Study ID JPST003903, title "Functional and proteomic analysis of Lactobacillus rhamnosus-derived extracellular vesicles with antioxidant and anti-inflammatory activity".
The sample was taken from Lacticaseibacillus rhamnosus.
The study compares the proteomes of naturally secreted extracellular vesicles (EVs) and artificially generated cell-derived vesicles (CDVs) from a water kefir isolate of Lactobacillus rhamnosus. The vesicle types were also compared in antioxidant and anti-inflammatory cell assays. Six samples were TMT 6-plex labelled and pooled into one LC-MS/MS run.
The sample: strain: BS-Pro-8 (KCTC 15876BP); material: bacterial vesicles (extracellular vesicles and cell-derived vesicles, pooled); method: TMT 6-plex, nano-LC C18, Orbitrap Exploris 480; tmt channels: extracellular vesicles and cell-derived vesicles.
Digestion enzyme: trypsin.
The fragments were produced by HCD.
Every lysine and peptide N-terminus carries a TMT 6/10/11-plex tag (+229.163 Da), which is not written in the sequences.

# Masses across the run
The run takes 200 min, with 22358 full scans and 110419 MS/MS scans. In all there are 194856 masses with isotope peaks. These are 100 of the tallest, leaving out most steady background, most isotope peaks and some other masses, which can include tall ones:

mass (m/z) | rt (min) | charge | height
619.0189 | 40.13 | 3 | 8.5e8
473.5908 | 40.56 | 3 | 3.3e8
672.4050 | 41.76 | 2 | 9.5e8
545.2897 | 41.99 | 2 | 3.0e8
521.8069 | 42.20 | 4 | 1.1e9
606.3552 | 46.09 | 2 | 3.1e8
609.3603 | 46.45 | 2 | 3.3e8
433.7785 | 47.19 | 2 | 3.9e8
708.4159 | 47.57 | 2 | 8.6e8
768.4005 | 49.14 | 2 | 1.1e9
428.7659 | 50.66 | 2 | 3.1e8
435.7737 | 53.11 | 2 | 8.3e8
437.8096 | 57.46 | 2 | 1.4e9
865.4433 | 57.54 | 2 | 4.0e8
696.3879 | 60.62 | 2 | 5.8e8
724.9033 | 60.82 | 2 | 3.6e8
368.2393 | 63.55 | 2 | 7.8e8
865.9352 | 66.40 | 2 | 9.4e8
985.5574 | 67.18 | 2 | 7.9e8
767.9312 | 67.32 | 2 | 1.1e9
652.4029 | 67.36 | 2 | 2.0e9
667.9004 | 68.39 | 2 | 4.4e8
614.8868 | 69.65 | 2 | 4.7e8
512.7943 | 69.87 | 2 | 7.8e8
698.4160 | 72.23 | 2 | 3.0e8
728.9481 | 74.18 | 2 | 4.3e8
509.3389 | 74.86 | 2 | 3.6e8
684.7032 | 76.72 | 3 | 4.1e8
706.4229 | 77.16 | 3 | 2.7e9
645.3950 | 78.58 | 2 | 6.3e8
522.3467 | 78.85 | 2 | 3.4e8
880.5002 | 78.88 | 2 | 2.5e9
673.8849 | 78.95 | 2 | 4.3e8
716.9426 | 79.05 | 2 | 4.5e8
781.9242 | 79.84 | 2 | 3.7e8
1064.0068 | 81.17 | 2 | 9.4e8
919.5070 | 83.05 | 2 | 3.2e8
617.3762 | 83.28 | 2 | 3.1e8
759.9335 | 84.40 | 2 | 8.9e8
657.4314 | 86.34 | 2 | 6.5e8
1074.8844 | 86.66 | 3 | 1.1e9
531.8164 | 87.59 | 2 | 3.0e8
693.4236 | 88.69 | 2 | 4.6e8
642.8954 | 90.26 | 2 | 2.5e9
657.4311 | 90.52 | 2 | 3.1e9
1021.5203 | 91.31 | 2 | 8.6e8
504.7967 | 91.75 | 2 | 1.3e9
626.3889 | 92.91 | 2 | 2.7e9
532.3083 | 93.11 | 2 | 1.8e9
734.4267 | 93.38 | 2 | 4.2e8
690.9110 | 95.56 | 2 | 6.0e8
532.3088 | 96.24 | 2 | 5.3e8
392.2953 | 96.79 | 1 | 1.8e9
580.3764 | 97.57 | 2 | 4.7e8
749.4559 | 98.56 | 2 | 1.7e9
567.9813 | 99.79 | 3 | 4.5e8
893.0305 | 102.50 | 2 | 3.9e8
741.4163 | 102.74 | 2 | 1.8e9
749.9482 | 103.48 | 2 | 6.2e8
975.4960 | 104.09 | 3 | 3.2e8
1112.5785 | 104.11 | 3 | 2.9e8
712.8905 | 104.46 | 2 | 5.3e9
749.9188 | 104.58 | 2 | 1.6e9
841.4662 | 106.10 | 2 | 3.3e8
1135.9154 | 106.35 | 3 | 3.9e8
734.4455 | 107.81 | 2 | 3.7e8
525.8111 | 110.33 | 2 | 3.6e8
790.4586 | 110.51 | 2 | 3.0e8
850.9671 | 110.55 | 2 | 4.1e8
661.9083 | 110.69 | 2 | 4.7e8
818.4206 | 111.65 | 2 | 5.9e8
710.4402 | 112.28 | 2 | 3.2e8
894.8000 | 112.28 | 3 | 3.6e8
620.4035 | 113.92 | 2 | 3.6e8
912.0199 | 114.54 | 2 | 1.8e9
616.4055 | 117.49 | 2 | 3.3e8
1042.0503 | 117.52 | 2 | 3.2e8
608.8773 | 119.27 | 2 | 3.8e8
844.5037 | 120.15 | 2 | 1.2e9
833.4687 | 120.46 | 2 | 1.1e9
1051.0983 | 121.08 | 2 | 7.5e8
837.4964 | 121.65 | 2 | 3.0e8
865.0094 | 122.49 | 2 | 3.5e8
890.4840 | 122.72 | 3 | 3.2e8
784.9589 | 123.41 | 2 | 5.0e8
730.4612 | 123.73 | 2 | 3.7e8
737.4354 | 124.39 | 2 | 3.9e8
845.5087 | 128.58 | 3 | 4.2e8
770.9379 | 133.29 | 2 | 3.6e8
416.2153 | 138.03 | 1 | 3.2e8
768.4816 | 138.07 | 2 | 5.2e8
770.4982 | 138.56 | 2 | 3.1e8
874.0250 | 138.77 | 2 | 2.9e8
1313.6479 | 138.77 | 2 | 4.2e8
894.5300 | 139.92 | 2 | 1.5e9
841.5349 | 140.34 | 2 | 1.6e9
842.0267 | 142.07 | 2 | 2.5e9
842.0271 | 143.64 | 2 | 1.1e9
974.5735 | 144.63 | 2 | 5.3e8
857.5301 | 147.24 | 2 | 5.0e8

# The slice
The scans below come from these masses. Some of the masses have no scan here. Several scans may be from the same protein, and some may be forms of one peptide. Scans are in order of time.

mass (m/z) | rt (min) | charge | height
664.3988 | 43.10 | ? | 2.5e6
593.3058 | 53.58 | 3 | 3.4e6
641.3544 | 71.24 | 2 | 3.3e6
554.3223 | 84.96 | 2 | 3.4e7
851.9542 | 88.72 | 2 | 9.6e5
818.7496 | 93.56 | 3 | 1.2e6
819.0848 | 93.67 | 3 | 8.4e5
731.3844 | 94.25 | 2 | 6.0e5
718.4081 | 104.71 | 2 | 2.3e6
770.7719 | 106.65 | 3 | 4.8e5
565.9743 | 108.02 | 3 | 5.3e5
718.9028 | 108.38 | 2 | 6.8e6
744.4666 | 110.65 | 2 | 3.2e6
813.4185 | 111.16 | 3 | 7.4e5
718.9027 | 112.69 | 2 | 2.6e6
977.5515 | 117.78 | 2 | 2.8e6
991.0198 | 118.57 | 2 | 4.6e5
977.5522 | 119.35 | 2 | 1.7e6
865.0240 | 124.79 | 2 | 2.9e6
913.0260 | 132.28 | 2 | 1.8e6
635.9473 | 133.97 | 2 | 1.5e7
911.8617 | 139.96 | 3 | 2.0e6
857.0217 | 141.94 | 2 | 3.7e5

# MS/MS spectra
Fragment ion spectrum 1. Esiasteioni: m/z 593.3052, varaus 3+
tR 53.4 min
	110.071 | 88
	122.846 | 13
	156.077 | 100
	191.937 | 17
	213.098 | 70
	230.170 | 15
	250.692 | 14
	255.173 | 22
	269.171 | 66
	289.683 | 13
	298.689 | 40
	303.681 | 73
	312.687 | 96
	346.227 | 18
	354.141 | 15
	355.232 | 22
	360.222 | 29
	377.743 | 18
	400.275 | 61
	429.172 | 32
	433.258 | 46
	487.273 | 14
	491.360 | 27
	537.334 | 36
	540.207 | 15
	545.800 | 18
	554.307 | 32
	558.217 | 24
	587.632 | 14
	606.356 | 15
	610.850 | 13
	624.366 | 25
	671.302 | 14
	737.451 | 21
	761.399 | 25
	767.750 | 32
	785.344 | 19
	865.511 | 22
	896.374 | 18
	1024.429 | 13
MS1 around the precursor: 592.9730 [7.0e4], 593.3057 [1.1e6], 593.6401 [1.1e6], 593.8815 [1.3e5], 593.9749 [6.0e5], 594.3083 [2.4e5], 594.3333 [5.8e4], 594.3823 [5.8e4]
Fragment annotation: 110.071: immonium H, 156.077: y1, 213.098: y2, 230.170: whole tag, 269.171: b3(2+), 303.681: b4-18(2+), 312.687: b4(2+), 360.222: b5-18(2+), 400.275: b2, 429.172: y4, 433.258: b6(2+), 537.334: b3, 540.207: y5-18, 545.800: b8-17(2+), 554.307: b8(2+), 558.217: y5, 587.632: precursor-17(3+), 606.356: b4-18, 610.850: b9(2+), 624.366: b4, 671.302: y6, 737.451: b5, 785.344: y7, 865.511: b6, 896.374: y8-17, 1024.429: y9-17
Peptide: AVHSLQQNLESEGH 99%

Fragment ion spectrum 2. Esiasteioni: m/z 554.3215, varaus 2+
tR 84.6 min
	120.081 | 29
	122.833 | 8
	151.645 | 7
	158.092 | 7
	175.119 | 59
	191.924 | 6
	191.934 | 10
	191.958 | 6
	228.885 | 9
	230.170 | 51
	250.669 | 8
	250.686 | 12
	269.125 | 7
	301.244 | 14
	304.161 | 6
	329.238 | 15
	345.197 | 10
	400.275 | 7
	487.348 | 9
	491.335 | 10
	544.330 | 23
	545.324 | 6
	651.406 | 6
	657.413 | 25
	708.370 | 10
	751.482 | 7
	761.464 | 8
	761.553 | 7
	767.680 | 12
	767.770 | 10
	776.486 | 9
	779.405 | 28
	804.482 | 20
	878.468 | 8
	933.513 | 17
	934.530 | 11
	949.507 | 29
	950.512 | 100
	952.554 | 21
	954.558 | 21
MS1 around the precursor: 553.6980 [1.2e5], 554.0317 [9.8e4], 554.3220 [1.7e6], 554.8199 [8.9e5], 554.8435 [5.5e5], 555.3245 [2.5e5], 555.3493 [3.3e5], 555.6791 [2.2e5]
Fragment annotation: 120.081: immonium F, 158.092: y1-17, 175.119: y1, 230.170: whole tag, 301.244: a1, 304.161: y2, 329.238: b1, 400.275: b2, 544.330: b4, 657.413: b5, 708.370: y6, 776.486: a6, 779.405: y7, 804.482: b6
Peptide: VAGSLFER 99%

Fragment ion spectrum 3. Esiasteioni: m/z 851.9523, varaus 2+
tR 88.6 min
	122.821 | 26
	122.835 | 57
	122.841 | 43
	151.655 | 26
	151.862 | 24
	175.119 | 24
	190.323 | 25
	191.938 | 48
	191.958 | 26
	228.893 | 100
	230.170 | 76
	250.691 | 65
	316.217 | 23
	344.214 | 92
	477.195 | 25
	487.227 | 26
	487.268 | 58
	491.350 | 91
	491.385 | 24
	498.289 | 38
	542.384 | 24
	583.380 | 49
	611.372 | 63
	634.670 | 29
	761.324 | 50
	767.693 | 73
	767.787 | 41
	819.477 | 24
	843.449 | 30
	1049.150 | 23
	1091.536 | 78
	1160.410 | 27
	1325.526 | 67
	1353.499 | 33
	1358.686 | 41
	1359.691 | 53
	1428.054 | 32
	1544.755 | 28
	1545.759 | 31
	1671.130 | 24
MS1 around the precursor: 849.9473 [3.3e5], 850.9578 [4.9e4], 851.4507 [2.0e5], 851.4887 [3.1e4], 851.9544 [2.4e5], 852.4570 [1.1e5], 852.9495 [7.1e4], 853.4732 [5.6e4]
Fragment annotation: 175.119: y1, 230.170: whole tag, 316.217: a1, 344.214: b1, 498.289: b3, 583.380: a4, 611.372: b4, 1091.536: y9, 1358.686: y12, 1359.691: y12 isotope
Peptide: NPGIPYSNPMVQR via the M+1 peak 75%; or something else 25%

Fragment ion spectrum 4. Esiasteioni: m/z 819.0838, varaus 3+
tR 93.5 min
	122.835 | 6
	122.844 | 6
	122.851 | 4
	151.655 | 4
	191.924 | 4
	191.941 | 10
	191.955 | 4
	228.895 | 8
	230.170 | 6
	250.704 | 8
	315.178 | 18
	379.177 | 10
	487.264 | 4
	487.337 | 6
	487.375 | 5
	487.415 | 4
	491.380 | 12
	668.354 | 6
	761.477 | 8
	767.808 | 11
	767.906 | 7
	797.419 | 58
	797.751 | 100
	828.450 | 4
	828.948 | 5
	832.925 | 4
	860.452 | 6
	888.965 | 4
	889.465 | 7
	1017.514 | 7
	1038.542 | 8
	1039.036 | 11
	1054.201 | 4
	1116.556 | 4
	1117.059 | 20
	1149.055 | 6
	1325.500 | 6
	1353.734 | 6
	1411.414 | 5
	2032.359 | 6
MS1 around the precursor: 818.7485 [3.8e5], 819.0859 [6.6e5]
Fragment annotation: 230.170: whole tag, 315.178: y3-64, 379.177: y3, 668.354: b7(2+), 767.906: b9(2+), 797.419: precursor-64(3+), 797.751: precursor-64(3+) isotope, 828.450: y13-64(2+), 828.948: y13-64(2+) isotope, 860.452: y13(2+), 888.965: b11(2+), 889.465: b11(2+) isotope, 1038.542: b14(2+), 1039.036: b14(2+) isotope
Peptide: QFDDNKEAQELLADGM(+15.99)R via the M+1 peak 65%; or something else 35%

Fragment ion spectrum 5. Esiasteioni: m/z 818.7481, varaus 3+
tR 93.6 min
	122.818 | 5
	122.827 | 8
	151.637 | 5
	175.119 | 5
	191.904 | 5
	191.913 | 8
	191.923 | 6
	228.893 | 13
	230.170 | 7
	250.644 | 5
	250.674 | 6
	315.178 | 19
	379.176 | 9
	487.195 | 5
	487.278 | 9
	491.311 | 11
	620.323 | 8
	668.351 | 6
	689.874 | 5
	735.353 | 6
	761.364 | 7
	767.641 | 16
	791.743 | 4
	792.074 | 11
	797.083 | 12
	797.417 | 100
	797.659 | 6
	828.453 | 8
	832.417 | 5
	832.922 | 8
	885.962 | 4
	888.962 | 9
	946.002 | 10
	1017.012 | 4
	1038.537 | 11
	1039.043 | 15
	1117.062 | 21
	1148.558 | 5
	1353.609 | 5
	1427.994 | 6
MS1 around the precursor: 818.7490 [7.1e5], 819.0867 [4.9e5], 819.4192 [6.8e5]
Fragment annotation: 175.119: y1, 230.170: whole tag, 315.178: y3-64, 379.176: y3, 620.323: b3, 668.351: b7(2+), 735.353: b4, 797.417: precursor-64(3+), 832.417: b10(2+), 832.922: b10(2+) isotope, 888.962: b11(2+), 1038.537: b14(2+), 1039.043: b14(2+) isotope
Peptide: QFDDNKEAQELLADGM(+15.99)R 90%

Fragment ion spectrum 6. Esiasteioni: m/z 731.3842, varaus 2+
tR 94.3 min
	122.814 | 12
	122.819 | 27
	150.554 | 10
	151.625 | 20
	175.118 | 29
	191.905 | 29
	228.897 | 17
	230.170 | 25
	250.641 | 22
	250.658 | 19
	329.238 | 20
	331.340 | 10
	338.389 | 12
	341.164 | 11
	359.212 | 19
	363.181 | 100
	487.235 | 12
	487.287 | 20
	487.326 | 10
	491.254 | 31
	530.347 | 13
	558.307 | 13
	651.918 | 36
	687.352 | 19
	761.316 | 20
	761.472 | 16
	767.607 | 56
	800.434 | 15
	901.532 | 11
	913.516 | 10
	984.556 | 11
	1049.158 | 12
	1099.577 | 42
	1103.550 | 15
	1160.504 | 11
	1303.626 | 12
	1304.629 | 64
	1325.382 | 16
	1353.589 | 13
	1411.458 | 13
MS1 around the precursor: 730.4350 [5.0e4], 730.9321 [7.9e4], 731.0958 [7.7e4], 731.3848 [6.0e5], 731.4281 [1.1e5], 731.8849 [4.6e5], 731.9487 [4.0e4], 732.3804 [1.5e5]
Fragment annotation: 175.118: y1, 230.170: whole tag, 359.212: b1, 363.181: y3, 558.307: b3, 687.352: b4, 800.434: b5, 913.516: b6, 984.556: b7, 1099.577: b8, 1103.550: y10
Peptide: EAQELLADGMR 99%

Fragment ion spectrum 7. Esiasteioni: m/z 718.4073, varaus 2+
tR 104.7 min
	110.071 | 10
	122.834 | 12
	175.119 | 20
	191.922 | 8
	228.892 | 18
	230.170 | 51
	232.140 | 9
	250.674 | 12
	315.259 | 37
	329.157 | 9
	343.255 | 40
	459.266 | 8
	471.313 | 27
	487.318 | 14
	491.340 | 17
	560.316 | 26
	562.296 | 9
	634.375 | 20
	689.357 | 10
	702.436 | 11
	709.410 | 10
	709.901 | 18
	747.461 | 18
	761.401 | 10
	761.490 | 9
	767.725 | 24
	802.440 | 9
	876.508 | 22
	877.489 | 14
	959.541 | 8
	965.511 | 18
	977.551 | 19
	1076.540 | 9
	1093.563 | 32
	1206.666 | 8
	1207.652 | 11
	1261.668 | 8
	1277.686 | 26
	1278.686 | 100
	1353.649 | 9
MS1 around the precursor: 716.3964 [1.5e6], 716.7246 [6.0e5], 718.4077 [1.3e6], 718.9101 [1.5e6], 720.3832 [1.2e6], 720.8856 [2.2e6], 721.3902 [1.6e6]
Fragment annotation: 175.119: y1, 230.170: whole tag, 232.140: y2, 315.259: a1, 329.157: y3-17, 343.255: b1, 459.266: y4, 471.313: b2, 560.316: y5, 634.375: b3, 689.357: y6, 709.410: precursor-18(2+), 709.901: precursor-17(2+), 747.461: b4, 802.440: y7, 876.508: b5, 959.541: b6-18, 965.511: y8, 977.551: b6, 1076.540: y9-17, 1093.563: y9
Peptide: IQYLETINGR 99%

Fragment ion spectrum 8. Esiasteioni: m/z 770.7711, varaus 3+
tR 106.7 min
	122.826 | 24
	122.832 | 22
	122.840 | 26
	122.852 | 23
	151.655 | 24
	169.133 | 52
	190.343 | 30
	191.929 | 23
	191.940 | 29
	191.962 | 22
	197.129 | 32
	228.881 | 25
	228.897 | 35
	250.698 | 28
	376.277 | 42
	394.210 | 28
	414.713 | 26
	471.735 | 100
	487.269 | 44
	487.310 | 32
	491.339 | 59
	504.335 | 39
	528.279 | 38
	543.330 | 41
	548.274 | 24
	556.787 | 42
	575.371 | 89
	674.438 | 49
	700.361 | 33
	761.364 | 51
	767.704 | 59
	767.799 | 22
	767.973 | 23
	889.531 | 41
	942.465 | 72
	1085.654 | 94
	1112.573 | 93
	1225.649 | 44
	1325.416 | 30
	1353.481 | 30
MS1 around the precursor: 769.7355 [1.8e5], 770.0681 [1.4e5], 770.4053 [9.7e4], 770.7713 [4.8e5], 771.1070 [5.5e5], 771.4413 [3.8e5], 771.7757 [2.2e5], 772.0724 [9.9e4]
Fragment annotation: 169.133: int PV-28, 197.129: int PV, 376.277: y1, 414.713: b6(2+), 471.735: b7(2+), 487.310: y2-17, 504.335: y2, 528.279: b8(2+), 543.330: y8(2+), 548.274: b9-17(2+), 556.787: b9(2+), 575.371: y3, 674.438: y4, 700.361: b4, 889.531: y6, 942.465: b7, 1085.654: y8, 1112.573: b9, 1225.649: b10
Peptide: HAFDAGNIGIPVSQVAQK 99%

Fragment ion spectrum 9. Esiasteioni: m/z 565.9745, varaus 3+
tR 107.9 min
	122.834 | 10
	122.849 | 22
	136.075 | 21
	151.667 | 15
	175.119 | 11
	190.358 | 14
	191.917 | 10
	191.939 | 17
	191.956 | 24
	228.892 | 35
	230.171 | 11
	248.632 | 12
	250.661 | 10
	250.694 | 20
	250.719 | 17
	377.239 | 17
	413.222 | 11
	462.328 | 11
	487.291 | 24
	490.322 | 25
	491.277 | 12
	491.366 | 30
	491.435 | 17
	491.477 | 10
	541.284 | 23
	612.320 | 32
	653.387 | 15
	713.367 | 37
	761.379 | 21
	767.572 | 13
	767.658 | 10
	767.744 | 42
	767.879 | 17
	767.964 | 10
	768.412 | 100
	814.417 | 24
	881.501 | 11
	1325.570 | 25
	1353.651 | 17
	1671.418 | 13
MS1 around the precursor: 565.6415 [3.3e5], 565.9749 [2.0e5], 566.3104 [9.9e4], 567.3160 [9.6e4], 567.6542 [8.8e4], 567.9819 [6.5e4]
Fragment annotation: 136.075: immonium Y, 175.119: y1, 230.171: whole tag, 377.239: b1, 413.222: y3, 462.328: a2, 490.322: b2, 541.284: y4, 612.320: y5, 653.387: b3, 713.367: y6, 768.412: b4, 814.417: y7, 881.501: b5
Peptide: FLYDLTTAQTHR via the M+1 peak 99%

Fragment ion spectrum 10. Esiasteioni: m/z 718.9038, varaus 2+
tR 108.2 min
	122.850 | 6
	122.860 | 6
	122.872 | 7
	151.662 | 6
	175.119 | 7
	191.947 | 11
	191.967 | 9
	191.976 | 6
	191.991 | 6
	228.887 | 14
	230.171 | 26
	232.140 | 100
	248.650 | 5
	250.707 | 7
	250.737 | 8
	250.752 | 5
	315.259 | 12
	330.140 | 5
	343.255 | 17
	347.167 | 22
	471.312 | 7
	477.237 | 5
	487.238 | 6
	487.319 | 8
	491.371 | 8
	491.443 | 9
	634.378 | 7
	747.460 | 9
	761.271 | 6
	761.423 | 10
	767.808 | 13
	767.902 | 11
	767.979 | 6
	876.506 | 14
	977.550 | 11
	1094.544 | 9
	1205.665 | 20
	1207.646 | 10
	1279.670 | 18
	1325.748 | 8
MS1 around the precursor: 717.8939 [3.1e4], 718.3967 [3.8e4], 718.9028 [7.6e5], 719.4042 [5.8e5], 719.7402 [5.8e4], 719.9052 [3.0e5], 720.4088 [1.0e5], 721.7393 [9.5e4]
Against scan 7, the neutral mass is about 0.99 Da heavier. Shared peaks include that scan's b1, b2, b3, b4, b5, b6, y1 and y2. Shifted by that mass: scan 7's y9 to 1094.544.
Fragment annotation: 175.119: y1, 230.171: whole tag, 232.140: y2, 315.259: a1, 330.140: y3-17, 343.255: b1, 347.167: y3, 471.312: b2, 634.378: b3, 747.460: b4, 876.506: b5, 977.550: b6, 1094.544: y9, 1205.665: b8
Peptide: IQYLETIN(+0.98)GR 99%

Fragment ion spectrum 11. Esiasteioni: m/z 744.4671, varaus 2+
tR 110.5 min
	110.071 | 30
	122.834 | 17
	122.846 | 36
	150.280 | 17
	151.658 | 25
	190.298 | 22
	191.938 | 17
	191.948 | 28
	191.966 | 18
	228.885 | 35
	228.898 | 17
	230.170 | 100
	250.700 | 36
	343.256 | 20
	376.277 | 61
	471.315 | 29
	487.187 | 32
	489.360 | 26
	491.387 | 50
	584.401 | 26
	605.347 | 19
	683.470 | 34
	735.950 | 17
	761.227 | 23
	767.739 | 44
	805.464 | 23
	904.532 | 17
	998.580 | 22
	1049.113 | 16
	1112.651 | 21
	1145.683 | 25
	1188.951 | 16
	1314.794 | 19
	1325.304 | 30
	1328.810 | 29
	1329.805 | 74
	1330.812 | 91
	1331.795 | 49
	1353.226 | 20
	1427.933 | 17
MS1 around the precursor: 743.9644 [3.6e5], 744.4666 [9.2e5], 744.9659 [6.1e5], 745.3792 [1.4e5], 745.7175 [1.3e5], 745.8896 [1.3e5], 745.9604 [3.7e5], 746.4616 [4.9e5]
Fragment annotation: 230.170: whole tag, 343.256: b1, 376.277: y1, 471.315: b3, 584.401: b4, 605.347: y3, 683.470: b5, 735.950: precursor-17(2+), 805.464: y5, 904.532: y6, 1112.651: b9, 1145.683: y9
Peptide: LGALVTVNDK 99%

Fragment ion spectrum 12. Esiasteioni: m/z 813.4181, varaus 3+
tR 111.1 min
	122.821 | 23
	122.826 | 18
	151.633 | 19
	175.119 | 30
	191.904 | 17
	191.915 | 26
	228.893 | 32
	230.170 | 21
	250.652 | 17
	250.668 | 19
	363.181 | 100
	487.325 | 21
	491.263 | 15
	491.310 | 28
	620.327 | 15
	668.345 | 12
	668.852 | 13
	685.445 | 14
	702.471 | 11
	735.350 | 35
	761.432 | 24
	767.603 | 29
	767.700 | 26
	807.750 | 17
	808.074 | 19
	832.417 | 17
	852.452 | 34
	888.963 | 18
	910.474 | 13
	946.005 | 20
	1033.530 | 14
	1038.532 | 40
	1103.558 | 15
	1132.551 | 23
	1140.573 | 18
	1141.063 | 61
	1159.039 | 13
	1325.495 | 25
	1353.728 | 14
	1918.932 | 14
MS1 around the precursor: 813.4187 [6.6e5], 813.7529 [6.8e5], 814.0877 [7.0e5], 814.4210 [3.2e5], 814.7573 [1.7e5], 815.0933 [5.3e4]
Relative to scan 5, the neutral mass is about 15.99 Da lighter. Recurring here: scan 5's b3, b4, b7(2+), b10(2+), b11(2+), b14(2+) and y1. Moved by the same mass: that scan's y3 to 363.181.
Fragment annotation: 175.119: y1, 230.170: whole tag, 363.181: y3, 620.327: b3, 668.345: b7(2+), 668.852: b7(2+) isotope, 735.350: b4, 807.750: precursor-17(3+), 832.417: b10(2+), 852.452: y13(2+), 888.963: b11(2+), 1038.532: b14(2+), 1103.558: y10, 1132.551: b16(2+)
Peptide: QFDDNKEAQELLADGMR 90%

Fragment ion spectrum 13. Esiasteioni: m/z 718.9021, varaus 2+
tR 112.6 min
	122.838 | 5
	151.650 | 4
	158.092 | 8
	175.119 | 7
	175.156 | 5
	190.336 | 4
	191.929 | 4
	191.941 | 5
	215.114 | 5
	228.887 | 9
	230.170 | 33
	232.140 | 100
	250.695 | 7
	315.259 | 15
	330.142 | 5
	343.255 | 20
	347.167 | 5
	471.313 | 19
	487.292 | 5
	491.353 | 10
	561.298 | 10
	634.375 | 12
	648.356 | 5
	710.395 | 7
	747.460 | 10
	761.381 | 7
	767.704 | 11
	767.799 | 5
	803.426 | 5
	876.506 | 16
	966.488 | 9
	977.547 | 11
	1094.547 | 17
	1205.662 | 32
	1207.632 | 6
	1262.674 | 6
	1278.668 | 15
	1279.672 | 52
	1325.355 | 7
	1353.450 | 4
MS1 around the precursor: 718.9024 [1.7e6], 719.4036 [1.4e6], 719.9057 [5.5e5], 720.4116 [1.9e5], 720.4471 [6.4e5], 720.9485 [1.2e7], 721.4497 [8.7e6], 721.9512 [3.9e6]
The same precursor as scan 10, but 4 min later. The peaks in common include scan 10's b4, b5, b6, b8, y1, y2, y3 and y9.
Fragment annotation: 158.092: y1-17, 175.119: y1, 215.114: y2-17, 230.170: whole tag, 232.140: y2, 315.259: a1, 330.142: y3-17, 343.255: b1, 347.167: y3, 471.313: b2, 561.298: y5, 634.375: b3, 710.395: precursor-17(2+), 747.460: b4, 803.426: y7, 876.506: b5, 966.488: y8, 977.547: b6, 1094.547: y9, 1205.662: b8, 1262.674: b9
Peptide: IQYLETIN(+0.98)GR 99%

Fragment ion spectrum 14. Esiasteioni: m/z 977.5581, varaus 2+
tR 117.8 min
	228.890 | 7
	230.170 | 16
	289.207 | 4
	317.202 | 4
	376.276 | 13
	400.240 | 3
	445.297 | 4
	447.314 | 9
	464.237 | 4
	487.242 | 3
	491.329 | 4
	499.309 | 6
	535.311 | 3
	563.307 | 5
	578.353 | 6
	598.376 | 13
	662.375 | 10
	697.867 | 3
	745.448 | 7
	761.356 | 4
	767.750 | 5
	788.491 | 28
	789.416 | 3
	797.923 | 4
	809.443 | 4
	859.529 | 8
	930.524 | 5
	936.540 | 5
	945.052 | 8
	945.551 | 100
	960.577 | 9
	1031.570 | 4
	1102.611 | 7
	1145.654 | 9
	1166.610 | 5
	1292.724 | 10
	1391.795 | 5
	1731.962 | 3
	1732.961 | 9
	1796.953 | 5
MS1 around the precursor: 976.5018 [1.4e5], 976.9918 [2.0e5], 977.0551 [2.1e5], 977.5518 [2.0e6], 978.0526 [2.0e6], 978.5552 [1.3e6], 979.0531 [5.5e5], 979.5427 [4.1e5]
Fragment annotation: 230.170: whole tag, 289.207: a1, 317.202: b1, 376.276: y1, 400.240: b2-64, 447.314: y2, 464.237: b2, 499.309: b3-64, 535.311: a3, 563.307: b3, 578.353: y3, 598.376: b4-64, 662.375: b4, 745.448: b5-64, 788.491: y5, 809.443: b5, 859.529: y6, 930.524: b7-64, 945.551: precursor-64(2+), 960.577: y7, 1031.570: b8-64, 1102.611: b9-64, 1145.654: y9, 1166.610: b9, 1292.724: y10, 1391.795: y11
Peptide: SM(+15.99)VVFGQTAPLMAK 90%

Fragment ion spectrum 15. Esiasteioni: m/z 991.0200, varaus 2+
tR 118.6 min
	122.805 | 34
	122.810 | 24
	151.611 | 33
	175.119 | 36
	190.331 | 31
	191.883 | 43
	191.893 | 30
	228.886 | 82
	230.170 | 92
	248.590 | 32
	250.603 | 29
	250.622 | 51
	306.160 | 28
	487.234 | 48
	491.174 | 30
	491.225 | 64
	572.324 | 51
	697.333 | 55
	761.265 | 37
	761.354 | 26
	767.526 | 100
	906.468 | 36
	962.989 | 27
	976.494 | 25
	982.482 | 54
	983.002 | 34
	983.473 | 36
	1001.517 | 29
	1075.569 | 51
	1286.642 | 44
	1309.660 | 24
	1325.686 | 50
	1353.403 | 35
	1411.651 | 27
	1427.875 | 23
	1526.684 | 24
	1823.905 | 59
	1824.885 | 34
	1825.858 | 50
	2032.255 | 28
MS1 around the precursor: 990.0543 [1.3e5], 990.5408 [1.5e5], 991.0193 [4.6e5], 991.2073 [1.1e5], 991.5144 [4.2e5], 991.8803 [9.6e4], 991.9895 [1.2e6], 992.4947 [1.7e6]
Fragment annotation: 175.119: y1, 230.170: whole tag, 906.468: y8, 976.494: b7, 1075.569: b8
Peptide: TENVMTAVPLAYEASR 60%; or something else 40%

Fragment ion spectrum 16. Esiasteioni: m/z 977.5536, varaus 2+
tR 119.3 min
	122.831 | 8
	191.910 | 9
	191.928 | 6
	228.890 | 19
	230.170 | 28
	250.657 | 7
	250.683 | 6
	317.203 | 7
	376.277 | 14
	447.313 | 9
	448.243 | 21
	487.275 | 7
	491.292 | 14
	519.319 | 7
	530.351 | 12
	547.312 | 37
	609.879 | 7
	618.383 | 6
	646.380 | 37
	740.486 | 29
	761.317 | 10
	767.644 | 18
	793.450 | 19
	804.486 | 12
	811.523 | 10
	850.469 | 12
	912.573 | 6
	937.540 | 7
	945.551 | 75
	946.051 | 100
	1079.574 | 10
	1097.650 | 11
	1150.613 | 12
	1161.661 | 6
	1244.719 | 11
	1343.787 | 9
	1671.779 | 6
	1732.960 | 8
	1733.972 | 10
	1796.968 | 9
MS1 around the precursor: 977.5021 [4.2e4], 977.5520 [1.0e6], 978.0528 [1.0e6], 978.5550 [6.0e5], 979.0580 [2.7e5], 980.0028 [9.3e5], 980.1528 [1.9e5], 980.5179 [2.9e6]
Same precursor as scan 14, but 2 min later. A modification may sit on another residue here, which would move the fragments between the two sites. Recurring here: that scan's b1, y1 and y2.
Fragment annotation: 230.170: whole tag, 317.203: b1, 376.277: y1, 447.313: y2, 448.243: b2, 519.319: a3, 530.351: y3-64, 547.312: b3, 618.383: a4, 646.380: b4, 740.486: y5-64, 793.450: b5, 804.486: y5, 811.523: y6-64, 850.469: b6, 912.573: y7-64, 945.551: precursor-64(2+), 946.051: precursor-64(2+) isotope, 1079.574: b8, 1097.650: y9-64, 1150.613: b9, 1161.661: y9, 1244.719: y10-64, 1343.787: y11-64
Peptide: SMVVFGQTAPLM(+15.99)AK 99%

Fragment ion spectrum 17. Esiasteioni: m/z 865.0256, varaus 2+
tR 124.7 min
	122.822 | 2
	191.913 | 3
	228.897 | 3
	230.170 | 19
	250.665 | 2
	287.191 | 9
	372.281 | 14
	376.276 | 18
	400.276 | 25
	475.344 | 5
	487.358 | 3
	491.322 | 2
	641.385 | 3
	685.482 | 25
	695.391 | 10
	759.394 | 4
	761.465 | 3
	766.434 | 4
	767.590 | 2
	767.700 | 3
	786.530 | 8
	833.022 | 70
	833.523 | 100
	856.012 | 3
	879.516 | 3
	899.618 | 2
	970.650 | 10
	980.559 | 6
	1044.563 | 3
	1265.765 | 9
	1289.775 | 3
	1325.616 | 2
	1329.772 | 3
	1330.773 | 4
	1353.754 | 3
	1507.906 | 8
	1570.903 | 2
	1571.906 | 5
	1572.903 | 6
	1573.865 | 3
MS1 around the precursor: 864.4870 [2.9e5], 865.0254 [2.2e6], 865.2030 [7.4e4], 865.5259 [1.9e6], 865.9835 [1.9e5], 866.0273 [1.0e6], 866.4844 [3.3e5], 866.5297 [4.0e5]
Fragment annotation: 230.170: whole tag, 287.191: b1, 372.281: a2, 376.276: y1, 400.276: b2, 475.344: y2, 685.482: y4, 695.391: b5-64, 759.394: b5, 766.434: b6-64, 786.530: y5, 833.022: precursor-64(2+), 833.523: precursor-64(2+) isotope, 856.012: precursor-18(2+), 879.516: b7-64, 899.618: y6, 970.650: y7, 980.559: b8-64, 1044.563: b8, 1265.765: y10-64, 1289.775: b11-64, 1329.772: y10, 1330.773: y10 isotope, 1353.754: b11
Peptide: GLPM(+15.99)DALTPLVK 99%

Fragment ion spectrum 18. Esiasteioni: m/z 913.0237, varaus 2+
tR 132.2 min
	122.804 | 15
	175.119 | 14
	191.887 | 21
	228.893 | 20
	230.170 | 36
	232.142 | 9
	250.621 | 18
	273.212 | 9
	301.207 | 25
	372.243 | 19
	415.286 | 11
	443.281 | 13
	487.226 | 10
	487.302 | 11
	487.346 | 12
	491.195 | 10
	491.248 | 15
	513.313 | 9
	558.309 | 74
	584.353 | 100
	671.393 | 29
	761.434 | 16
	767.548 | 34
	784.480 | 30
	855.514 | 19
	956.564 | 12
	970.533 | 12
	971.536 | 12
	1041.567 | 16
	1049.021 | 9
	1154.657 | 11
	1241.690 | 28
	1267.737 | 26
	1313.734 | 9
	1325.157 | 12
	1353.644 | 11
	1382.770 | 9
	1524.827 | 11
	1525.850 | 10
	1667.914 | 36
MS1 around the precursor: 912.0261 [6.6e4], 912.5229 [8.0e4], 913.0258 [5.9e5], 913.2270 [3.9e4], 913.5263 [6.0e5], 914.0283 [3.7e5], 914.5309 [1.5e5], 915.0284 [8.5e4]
Fragment annotation: 175.119: y1, 230.170: whole tag, 232.142: y2, 273.212: a1, 301.207: b1, 372.243: b2, 415.286: a3, 443.281: b3, 513.313: y5, 558.309: b4, 584.353: y6, 671.393: b5, 784.480: b6, 855.514: b7, 956.564: b8, 970.533: y10, 971.536: y10 isotope, 1041.567: y11, 1154.657: y12, 1241.690: b11, 1267.737: y13, 1382.770: y14, 1524.827: y16
Peptide: AAADLLATGIDAPAIGR 99%

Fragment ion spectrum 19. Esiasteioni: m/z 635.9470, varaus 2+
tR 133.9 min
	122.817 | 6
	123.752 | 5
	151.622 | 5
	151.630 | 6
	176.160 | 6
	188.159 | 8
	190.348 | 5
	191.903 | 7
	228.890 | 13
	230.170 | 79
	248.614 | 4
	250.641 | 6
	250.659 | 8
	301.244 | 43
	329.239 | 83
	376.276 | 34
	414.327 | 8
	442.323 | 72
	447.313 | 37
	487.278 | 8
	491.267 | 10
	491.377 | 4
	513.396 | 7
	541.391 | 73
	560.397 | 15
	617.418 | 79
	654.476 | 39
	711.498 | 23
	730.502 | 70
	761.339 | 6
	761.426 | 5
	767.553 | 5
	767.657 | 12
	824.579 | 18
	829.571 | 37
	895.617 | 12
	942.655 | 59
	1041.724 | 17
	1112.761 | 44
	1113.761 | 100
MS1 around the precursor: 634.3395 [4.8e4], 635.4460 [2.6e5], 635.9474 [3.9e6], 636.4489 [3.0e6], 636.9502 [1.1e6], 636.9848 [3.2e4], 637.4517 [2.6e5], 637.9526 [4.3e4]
Fragment annotation: 230.170: whole tag, 301.244: a1, 329.239: b1, 376.276: y1, 414.327: a2, 442.323: b2, 447.313: y2, 513.396: a3, 541.391: b3, 560.397: y3, 617.418: y4, 654.476: b4, 711.498: b5, 730.502: y5, 824.579: b6, 829.571: y6, 895.617: b7, 942.655: y7
Peptide: VLVLGLAK 99%

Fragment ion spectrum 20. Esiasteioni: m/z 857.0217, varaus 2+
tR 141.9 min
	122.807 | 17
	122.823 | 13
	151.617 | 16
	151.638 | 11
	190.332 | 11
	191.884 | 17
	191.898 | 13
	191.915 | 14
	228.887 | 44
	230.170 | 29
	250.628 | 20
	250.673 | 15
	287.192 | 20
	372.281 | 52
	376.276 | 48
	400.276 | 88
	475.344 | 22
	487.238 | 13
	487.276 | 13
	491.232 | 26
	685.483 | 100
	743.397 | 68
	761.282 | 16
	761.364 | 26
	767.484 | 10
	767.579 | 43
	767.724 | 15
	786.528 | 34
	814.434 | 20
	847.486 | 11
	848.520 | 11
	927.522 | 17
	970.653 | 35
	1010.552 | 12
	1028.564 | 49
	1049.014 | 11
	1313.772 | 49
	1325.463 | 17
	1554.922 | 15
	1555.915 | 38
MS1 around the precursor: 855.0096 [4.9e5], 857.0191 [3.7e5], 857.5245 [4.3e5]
Against scan 17, this peptide measures about 16.01 Da lighter. The peaks in common include that scan's b1, b2, y1, y2, y4, y5 and y7. Shifted by that mass: that scan's b5 to 743.397, b8 to 1028.564, y10 to 1313.772.
Fragment annotation: 230.170: whole tag, 287.192: b1, 372.281: a2, 376.276: y1, 400.276: b2, 475.344: y2, 685.483: y4, 743.397: b5, 786.528: y5, 814.434: b6, 927.522: b7, 970.653: y7, 1010.552: b8-18, 1028.564: b8, 1313.772: y10
Peptide: GLPMDALTPLVK 99%

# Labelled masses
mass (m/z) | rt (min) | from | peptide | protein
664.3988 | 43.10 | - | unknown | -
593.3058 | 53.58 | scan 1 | AVHSLQQNLESEGH | murD
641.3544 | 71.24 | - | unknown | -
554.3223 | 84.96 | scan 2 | VAGSLFER | Bifunctional oligoribonuclease/PAP phosphatase NrnA (A0A7Y7UIT0)
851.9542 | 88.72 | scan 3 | NPGIPYSNPMVQR via the M+1 peak (uncertain) | murD, if the peptide is right
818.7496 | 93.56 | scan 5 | QFDDNKEAQELLADGM(+15.99)R | murD
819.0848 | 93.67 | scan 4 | QFDDNKEAQELLADGM(+15.99)R via the M+1 peak (uncertain) | murD, if the peptide is right
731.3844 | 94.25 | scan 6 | EAQELLADGMR | murD
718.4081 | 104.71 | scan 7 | IQYLETINGR | murD
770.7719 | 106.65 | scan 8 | HAFDAGNIGIPVSQVAQK | murD
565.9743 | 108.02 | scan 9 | FLYDLTTAQTHR via the M+1 peak | Bifunctional oligoribonuclease/PAP phosphatase NrnA (A0A7Y7UIT0)
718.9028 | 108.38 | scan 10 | IQYLETIN(+0.98)GR | murD
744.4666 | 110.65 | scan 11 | LGALVTVNDK | murD
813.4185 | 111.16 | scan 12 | QFDDNKEAQELLADGMR | murD
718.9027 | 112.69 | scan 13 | IQYLETIN(+0.98)GR | murD
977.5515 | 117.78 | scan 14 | SM(+15.99)VVFGQTAPLMAK | murD
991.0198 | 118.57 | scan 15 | TENVMTAVPLAYEASR (uncertain) | murD, if the peptide is right
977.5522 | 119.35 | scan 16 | SMVVFGQTAPLM(+15.99)AK | murD
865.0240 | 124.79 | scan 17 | GLPM(+15.99)DALTPLVK | murD
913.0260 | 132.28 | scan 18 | AAADLLATGIDAPAIGR | Bifunctional oligoribonuclease/PAP phosphatase NrnA (A0A7Y7UIT0)
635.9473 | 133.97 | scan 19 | VLVLGLAK | murD
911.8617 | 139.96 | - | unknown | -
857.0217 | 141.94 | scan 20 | GLPMDALTPLVK | murD

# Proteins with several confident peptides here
- Scans 1, 5, 6, 7, 8, 10, 11, 12, 13, 14, 16, 17, 19 and 20: 9 peptides of UDP-N-acetylmuramoylalanine--D-glutamate ligase (murD, A0AAX0K3Y9). These scans cover residues 12-19, 31-40, 42-58, 141-158, 316-325, 360-371, 376-389 and 446-459 of its 459 residues. Scans 3, 4 and 15 may belong here too.
- Scans 2, 9 and 18: 3 peptides of Bifunctional oligoribonuclease/PAP phosphatase NrnA (HWN39_07480, A0A7Y7UIT0). These scans cover residues 90-97 and 161-189 of its 310 residues.